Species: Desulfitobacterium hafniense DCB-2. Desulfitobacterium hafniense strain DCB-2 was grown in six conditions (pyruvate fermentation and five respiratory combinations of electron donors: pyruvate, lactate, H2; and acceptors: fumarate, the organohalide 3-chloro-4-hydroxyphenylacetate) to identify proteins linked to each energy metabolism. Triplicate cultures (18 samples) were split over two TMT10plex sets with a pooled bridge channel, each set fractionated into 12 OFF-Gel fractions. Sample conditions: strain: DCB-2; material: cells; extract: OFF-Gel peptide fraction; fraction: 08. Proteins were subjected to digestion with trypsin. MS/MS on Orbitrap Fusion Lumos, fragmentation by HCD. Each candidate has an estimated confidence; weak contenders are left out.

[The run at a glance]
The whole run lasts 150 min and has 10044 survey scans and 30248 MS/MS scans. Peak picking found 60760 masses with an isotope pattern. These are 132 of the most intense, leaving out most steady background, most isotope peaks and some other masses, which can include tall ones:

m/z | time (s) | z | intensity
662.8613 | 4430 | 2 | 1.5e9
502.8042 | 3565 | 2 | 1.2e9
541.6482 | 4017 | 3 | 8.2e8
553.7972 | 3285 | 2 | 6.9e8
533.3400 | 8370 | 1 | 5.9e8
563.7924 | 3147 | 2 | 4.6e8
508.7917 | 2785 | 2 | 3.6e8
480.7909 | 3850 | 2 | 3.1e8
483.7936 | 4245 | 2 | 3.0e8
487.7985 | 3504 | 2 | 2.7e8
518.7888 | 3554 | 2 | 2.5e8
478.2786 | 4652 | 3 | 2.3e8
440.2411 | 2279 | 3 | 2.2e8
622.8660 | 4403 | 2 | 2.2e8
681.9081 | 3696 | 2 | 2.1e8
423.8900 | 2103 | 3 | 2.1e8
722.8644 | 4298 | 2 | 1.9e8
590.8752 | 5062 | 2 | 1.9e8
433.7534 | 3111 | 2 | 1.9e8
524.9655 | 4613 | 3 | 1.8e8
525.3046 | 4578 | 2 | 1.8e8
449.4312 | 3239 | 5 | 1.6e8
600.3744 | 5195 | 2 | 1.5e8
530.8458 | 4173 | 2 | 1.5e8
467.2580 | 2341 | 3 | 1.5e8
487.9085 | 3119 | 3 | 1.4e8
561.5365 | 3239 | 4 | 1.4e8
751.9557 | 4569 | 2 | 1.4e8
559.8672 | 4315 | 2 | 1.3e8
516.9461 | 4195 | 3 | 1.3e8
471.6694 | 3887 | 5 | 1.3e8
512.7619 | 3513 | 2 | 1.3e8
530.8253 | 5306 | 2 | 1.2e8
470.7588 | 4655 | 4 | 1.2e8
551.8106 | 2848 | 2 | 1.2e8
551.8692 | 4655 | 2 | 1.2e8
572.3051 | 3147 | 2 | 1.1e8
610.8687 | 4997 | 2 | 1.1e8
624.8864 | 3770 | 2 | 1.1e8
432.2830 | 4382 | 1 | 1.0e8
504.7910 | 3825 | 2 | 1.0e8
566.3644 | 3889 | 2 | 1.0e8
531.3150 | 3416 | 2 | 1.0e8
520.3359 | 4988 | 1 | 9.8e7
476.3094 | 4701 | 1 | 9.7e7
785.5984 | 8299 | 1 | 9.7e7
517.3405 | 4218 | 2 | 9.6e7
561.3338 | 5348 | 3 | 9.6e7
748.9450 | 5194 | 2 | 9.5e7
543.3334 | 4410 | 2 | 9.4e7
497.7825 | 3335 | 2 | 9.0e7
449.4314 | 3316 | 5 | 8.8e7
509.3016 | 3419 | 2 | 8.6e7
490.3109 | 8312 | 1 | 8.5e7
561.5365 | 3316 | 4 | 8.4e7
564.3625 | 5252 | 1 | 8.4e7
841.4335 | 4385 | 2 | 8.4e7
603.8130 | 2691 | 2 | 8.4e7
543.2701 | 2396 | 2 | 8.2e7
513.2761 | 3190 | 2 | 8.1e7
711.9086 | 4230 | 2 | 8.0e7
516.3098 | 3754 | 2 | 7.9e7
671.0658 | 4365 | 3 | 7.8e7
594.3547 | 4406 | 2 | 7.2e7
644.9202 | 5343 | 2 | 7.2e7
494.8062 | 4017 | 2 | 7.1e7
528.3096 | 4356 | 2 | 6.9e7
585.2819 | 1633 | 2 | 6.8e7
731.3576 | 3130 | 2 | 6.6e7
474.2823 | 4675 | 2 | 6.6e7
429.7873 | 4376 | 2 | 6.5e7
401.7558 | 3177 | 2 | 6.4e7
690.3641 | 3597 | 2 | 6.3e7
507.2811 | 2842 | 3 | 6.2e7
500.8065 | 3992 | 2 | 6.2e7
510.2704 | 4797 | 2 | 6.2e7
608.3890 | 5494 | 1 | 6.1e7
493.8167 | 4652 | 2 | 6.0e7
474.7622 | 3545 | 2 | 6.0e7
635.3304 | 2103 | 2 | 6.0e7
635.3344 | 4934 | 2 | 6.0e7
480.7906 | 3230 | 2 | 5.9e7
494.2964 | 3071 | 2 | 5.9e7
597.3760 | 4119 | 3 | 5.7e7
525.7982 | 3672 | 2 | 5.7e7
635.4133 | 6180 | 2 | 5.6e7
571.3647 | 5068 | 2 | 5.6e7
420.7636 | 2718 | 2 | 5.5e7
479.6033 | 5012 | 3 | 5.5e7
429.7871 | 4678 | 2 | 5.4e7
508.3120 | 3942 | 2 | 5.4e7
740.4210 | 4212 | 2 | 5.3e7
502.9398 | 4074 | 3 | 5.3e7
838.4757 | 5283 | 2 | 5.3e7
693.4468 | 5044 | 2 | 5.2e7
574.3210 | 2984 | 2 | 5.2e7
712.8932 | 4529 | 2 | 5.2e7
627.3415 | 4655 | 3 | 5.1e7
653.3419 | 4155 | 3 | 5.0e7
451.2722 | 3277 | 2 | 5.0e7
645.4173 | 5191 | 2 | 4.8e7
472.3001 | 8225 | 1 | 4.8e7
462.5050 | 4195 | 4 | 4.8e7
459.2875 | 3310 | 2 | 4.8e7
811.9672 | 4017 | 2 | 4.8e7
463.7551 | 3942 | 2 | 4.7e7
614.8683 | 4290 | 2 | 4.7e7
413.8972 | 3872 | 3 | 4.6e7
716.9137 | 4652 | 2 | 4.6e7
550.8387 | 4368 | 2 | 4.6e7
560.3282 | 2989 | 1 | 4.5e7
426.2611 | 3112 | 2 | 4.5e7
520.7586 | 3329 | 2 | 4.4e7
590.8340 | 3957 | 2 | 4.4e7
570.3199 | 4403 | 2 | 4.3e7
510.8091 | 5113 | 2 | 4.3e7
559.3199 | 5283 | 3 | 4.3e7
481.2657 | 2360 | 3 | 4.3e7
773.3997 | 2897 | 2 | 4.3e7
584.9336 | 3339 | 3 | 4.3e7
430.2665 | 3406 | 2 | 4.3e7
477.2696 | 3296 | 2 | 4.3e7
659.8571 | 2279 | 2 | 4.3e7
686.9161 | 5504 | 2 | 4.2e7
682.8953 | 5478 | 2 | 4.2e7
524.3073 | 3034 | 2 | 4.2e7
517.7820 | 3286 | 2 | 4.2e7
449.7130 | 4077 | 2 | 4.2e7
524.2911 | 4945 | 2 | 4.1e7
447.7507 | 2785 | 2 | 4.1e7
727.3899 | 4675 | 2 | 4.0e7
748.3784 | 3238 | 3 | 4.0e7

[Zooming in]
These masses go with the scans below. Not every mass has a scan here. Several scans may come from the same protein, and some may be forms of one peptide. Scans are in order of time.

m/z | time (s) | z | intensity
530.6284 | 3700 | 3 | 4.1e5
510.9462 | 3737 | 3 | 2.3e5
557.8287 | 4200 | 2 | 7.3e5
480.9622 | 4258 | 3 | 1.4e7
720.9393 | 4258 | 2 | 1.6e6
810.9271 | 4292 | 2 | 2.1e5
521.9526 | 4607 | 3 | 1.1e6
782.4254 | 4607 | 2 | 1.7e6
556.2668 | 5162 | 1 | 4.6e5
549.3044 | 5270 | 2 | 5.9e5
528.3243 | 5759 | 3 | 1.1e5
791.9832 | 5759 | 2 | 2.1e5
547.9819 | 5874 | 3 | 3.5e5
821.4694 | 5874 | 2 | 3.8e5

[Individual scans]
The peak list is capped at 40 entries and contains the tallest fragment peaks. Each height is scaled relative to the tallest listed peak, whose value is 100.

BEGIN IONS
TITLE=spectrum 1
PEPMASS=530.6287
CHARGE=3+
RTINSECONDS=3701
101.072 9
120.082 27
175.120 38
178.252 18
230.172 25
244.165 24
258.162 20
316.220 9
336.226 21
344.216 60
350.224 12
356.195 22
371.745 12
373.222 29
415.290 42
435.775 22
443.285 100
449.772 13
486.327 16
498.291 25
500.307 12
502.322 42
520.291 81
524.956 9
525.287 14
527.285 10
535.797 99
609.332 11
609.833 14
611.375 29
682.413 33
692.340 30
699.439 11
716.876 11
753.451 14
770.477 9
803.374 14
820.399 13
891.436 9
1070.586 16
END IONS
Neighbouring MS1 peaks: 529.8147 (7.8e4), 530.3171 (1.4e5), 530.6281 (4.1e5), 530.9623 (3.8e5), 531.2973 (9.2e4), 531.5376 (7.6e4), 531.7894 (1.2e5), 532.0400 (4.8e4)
Identified fragments: y1 at 175.120; y3 at 373.222; y4 at 520.291; y6 at 692.340; y7 at 820.399; y8 at 891.436; b2++ at 258.162; b4 at 699.439; b4++ at 350.224; b5 at 770.477; b6++ at 449.772; b8 at 1070.586; b8++ at 535.797; b9++ at 609.332; y3-NH3 at 356.195; y7-NH3 at 803.374; b2-NH3 at 498.291; b3-NH3 at 611.375; b4-NH3 at 682.413; b5-NH3 at 753.451; b8-NH3++ at 527.285; p-NH3+++ at 524.956; imm. Q at 101.072; imm. F at 120.082; tag ion at 230.172; p-NH3+++ M+1 at 525.287; b9++ M+1 at 609.833
Rank 1: (tmt)-REIAAQGDFPTR
Probability: 0.99
Close rivals: none found

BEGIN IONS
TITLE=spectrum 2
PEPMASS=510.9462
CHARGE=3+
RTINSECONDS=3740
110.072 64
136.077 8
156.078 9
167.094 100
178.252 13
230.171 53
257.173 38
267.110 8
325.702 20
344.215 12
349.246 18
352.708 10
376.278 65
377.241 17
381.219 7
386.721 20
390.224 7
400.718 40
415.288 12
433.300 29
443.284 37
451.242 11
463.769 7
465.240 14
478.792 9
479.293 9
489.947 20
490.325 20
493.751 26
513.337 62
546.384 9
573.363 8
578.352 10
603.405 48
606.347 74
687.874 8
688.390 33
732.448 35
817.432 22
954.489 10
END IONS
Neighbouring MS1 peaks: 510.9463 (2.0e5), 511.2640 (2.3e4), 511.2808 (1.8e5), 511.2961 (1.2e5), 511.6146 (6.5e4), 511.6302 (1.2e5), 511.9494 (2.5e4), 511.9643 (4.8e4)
Identified fragments: y1 at 376.278; y2 at 513.337; y2++ at 257.173; y3++ at 325.702; y4++ at 390.224; b1 at 377.241; b2 at 490.325; y4-H2O++ at 381.219; b3-CH4SO at 573.363; b4-CH4SO at 688.390; b5-CH4SO at 817.432; b6-CH4SO at 954.489; a1 at 349.246; imm. H at 110.072; tag ion at 230.171
Rank 1: (tmt)-FLM(ox)N(deam)EHHK(tmt)
Probability: 0.99
Close rivals: none found

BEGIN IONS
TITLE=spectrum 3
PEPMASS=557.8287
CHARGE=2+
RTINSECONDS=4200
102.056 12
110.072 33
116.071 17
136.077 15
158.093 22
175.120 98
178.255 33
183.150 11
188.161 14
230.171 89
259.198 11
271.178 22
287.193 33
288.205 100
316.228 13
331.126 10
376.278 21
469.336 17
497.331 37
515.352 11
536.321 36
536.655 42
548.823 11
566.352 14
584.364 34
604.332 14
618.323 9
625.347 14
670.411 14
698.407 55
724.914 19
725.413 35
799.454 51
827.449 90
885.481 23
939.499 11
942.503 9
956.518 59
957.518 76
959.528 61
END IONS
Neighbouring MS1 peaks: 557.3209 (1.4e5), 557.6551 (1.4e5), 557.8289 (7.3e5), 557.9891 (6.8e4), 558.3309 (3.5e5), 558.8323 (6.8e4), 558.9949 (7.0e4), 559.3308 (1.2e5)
Identified fragments: y1 at 175.120; y2 at 288.205; y5 at 618.323; b1 at 287.193; b3 at 497.331; b4 at 584.364; b5 at 698.407; b6 at 827.449; y1-NH3 at 158.093; y2-NH3 at 271.178; b4-H2O at 566.352; a1 at 259.198; a3 at 469.336; a5 at 670.411; a6 at 799.454; p-H2O++ at 548.823; int SNE at 331.126; imm. E at 102.056; tag ion at 230.171
Rank 1: (tmt)-GPLSNELR
Probability: 0.99
Close rivals: none found

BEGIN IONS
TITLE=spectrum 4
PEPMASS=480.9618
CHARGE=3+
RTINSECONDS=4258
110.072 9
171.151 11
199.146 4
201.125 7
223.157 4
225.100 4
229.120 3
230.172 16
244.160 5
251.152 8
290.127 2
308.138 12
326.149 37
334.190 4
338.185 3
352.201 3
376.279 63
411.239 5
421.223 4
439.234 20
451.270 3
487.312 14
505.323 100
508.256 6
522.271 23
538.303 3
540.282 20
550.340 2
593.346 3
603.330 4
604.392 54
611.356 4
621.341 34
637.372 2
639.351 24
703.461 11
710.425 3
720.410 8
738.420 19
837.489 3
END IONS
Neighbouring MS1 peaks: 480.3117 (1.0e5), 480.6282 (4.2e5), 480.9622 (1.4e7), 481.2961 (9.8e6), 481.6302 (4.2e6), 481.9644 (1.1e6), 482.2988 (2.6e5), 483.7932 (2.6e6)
Identified fragments: y1 at 376.279; y2 at 505.323; y3 at 604.392; y4 at 703.461; b3 at 326.149; b4 at 439.234; b5 at 540.282; b6 at 639.351; b7 at 738.420; b8 at 837.489; y2-H2O at 487.312; y2-H2O++ at 244.160; b3-H2O at 308.138; b4-H2O at 421.223; b5-H2O at 522.271; b6-H2O at 621.341; b7-H2O at 720.410; a4 at 411.239; a6 at 611.356; a7 at 710.425; int VV-CO at 171.151; int VV at 199.146; int TV at 201.125; int HI-CO at 223.157; int SH at 225.100; int VE at 229.120; int HI at 251.152; int HIT-H2O at 334.190; int SHI at 338.185; int HIT at 352.201; int HITV at 451.270; imm. H at 110.072; tag ion at 230.172
Rank 1: TSHITVVVVEK(tmt)
Probability: 0.99
Close rivals: none found

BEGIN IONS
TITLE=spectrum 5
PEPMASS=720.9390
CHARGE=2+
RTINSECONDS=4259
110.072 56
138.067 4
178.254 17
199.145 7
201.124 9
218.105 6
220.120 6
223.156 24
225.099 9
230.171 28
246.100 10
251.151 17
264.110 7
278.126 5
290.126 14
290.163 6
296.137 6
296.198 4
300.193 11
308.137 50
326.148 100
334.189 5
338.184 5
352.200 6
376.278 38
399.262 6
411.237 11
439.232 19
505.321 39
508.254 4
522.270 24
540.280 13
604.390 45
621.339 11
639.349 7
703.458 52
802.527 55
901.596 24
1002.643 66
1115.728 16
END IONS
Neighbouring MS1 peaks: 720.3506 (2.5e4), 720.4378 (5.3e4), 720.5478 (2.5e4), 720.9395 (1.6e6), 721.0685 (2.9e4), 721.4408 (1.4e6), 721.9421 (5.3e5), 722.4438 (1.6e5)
The same neutral mass as scan 4, in a different charge state and at about the same time. Recurring here: scan 4's b3, b4, b5, b6, y1, y2, y3 and y4.
Identified fragments: y1 at 376.278; y2 at 505.321; y3 at 604.390; y4 at 703.458; y5 at 802.527; y6 at 901.596; y7 at 1002.643; y8 at 1115.728; b3 at 326.148; b4 at 439.232; b5 at 540.280; b6 at 639.349; b3-H2O at 308.137; b5-H2O at 522.270; b6-H2O at 621.339; a4 at 411.237; int VV at 199.145; int TV at 201.124; int HI-CO at 223.156; int SH at 225.099; int HI at 251.151; int TVV at 300.193; int HIT-H2O at 334.189; int SHI at 338.184; int HIT at 352.200; int TVVV at 399.262; imm. H at 110.072; tag ion at 230.171
Rank 1: TSHITVVVVEK(tmt)
Probability: 0.99
Close rivals: none found

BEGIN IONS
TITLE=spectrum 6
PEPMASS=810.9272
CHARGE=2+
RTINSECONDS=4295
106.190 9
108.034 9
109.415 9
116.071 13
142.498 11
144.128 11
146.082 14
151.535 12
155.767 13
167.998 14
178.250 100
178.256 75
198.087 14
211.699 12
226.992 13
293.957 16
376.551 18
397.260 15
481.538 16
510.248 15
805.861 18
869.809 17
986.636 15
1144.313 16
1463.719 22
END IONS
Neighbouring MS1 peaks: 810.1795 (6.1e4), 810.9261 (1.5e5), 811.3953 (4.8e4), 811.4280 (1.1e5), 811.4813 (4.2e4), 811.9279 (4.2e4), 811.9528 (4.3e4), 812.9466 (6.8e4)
Identified fragments: none
Rank 1: unidentified

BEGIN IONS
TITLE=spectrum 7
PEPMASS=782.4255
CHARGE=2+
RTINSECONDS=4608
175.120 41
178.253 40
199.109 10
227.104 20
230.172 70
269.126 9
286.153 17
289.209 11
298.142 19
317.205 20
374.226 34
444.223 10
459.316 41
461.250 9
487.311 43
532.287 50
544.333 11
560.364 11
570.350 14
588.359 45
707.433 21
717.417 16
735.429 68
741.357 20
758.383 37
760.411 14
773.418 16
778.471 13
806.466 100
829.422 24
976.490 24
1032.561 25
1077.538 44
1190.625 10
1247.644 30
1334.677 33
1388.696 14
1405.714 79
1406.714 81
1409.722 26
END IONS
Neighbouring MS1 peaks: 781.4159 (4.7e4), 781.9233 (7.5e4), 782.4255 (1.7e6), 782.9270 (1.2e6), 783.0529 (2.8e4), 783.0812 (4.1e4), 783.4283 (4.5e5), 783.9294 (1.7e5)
Identified fragments: y1 at 175.120; y4 at 461.250; y5 at 532.287; y7 at 758.383; y8 at 829.422; y9 at 976.490; y10 at 1077.538; y11 at 1190.625; y12 at 1247.644; b1 at 317.205; b2 at 374.226; b3 at 487.311; b4 at 588.359; b5 at 735.429; b6 at 806.466; b8 at 1032.561; y2-NH3 at 286.153; y4-NH3 at 444.223; y7-NH3 at 741.357; b4-H2O at 570.350; b5-H2O at 717.417; a1 at 289.209; a3 at 459.316; a4 at 560.364; a5 at 707.433; a6 at 778.471; p-H2O++ at 773.418; int PE-CO at 199.109; int PE at 227.104; int APE at 298.142; tag ion at 230.172
Rank 1: (tmt)-SGLTFAPEAGTQR
Probability: 0.99
Close rivals: none found

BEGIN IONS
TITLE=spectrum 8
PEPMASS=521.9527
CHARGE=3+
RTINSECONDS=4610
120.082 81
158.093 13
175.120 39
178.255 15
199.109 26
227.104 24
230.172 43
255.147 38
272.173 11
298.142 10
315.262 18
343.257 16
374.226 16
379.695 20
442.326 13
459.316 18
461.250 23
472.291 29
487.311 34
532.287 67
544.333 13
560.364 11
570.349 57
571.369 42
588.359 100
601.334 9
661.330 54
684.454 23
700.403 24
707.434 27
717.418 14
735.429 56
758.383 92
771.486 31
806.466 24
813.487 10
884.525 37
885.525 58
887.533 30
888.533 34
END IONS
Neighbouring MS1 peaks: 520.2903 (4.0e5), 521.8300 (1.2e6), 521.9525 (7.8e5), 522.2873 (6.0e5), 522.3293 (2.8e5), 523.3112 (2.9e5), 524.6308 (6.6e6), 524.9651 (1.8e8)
Same neutral mass as scan 7, at another charge and at about the same time. Shared peaks include scan 7's b3, b4, b5, b6, y1, y4, y5 and y7.
Identified fragments: y1 at 175.120; y4 at 461.250; y5 at 532.287; y6 at 661.330; y7 at 758.383; y7++ at 379.695; b2 at 374.226; b3 at 487.311; b4 at 588.359; b5 at 735.429; b6 at 806.466; y1-NH3 at 158.093; b4-H2O at 570.349; b5-H2O at 717.418; a3 at 459.316; a4 at 560.364; a5 at 707.434; int PE-CO at 199.109; int PE at 227.104; int APE at 298.142; imm. F at 120.082; tag ion at 230.172
Rank 1: (tmt)-SGLTFAPEAGTQR
Probability: 0.99
Close rivals: none found

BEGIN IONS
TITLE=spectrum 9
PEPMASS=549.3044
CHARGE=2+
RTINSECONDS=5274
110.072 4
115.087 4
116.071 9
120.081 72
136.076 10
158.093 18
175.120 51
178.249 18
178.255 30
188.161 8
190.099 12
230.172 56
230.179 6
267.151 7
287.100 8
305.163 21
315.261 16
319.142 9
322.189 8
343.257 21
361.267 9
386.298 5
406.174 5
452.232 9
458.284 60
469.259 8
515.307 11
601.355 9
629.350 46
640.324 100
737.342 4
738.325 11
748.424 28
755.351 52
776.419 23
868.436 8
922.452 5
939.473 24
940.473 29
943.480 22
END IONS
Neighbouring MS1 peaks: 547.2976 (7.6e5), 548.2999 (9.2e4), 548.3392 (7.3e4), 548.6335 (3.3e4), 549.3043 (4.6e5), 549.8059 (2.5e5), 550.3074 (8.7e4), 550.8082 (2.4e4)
Identified fragments: y1 at 175.120; y2 at 322.189; y3 at 469.259; y5 at 640.324; y6 at 755.351; b1 at 343.257; b2 at 458.284; b3 at 515.307; b4 at 629.350; b5 at 776.419; y1-NH3 at 158.093; y2-NH3 at 305.163; y3-NH3 at 452.232; y6-NH3 at 738.325; a1 at 315.261; a4 at 601.355; a5 at 748.424; int N(deam)GN at 287.100; int GNF at 319.142; imm. F at 120.081; tag ion at 230.172
Rank 1: (tmt)-IN(deam)GNFFR
Probability: 0.99
Close rivals: none found

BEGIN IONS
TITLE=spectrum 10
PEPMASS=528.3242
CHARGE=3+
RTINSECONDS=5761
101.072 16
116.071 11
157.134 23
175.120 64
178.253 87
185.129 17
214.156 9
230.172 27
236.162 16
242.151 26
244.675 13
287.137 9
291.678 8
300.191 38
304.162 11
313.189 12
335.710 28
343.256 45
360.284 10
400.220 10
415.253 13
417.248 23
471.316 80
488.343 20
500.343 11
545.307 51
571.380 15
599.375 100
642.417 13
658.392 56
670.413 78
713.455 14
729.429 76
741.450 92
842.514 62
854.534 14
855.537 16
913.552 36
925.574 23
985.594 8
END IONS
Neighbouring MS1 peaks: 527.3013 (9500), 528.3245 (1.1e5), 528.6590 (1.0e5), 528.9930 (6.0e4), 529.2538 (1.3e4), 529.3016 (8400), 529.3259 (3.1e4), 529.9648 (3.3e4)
Identified fragments: y1 at 175.120; y2 at 304.162; y3 at 417.248; y4 at 545.307; y5 at 658.392; y6 at 729.429; y7 at 842.514; y8 at 913.552; b1 at 343.256; b2 at 471.316; b3 at 599.375; b4 at 670.413; b5 at 741.450; b6 at 854.534; b7 at 925.574; y2-NH3 at 287.137; y3-NH3 at 400.220; a3 at 571.380; a4 at 642.417; a5 at 713.455; int AL-CO at 157.134; int AL at 185.129; int IQ-CO at 214.156; int IQ at 242.151; int AIQ at 313.189; imm. Q at 101.072; tag ion at 230.172
Rank 1: (tmt)-LQQAALAIQLER
Probability: 0.99
Close rivals: none found

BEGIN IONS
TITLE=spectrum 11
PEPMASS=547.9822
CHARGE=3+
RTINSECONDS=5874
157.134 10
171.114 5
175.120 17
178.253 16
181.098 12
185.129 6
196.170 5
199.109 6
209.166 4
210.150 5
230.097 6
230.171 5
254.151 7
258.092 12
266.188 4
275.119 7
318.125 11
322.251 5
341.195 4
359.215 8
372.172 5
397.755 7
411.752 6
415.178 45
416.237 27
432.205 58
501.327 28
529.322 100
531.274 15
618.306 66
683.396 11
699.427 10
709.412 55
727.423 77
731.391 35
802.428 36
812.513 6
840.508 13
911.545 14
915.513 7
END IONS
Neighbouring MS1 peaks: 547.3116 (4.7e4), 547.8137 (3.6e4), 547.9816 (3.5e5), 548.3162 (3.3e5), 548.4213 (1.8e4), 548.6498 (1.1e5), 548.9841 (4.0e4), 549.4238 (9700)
Identified fragments: y1 at 175.120; y3 at 432.205; y4 at 531.274; y5 at 618.306; y6 at 731.391; y7 at 802.428; y8 at 915.513; b1 at 359.215; b2 at 416.237; b3 at 529.322; b5 at 727.423; b6 at 840.508; b7 at 911.545; y2-NH3 at 318.125; y3-NH3 at 415.178; b5-H2O at 709.412; a3 at 501.327; a5 at 699.427; a6 at 812.513; int IA-CO at 157.134; int GI at 171.114; int PT-H2O at 181.098; int IA at 185.129; int PT at 199.109; int PC(cam)-CO at 230.097; int PC(cam) at 258.092; tag ion at 230.171
Rank 1: (tmt)-EGIPTIALSVPC(cam)R
Probability: 0.99
Close rivals: none found

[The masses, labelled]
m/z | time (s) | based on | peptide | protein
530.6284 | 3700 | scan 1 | (tmt)-REIAAQGDFPTR | Penicillin-binding protein 1A (B8G0N4)
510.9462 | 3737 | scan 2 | (tmt)-FLM(ox)N(deam)EHHK(tmt) | Radical SAM domain protein (B8FUS6)
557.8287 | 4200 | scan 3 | (tmt)-GPLSNELR | Peptidase U62 modulator of DNA gyrase (B8FT80)
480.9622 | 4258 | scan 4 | TSHITVVVVEK(tmt) | rplV
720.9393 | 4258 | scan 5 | TSHITVVVVEK(tmt) | rplV
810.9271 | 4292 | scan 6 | unlabelled | -
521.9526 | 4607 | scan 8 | (tmt)-SGLTFAPEAGTQR | Radical SAM domain protein (B8FUS6)
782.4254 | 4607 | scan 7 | (tmt)-SGLTFAPEAGTQR | Radical SAM domain protein (B8FUS6)
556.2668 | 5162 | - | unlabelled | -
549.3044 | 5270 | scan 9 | (tmt)-IN(deam)GNFFR | Peptidase U62 modulator of DNA gyrase (B8FT80)
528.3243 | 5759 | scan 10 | (tmt)-LQQAALAIQLER | Penicillin-binding protein 1A (B8G0N4)
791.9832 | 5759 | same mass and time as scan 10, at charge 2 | (tmt)-LQQAALAIQLER | Penicillin-binding protein 1A (B8G0N4)
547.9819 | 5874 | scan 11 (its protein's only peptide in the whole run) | (tmt)-EGIPTIALSVPC(cam)R | Peptidase M42 family protein (B8FX72) (rests on one peptide)
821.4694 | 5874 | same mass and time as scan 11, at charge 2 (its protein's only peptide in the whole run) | (tmt)-EGIPTIALSVPC(cam)R | Peptidase M42 family protein (B8FX72) (rests on one peptide)

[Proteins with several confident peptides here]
- Scans 1 and 10: 2 peptides of Penicillin-binding protein 1A (Dhaf_0235, B8G0N4). These scans cover residues 162-173 and 691-702 of its 880 residues.
- Scans 2, 7 and 8: 2 peptides of Radical SAM domain protein (Dhaf_4341, B8FUS6). These scans cover residues 369-381 and 579-586 of its 618 residues.
- Scans 3 and 9: 2 peptides of Peptidase U62 modulator of DNA gyrase (Dhaf_4087, B8FT80). These scans cover residues 17-24 and 405-411 of its 440 residues.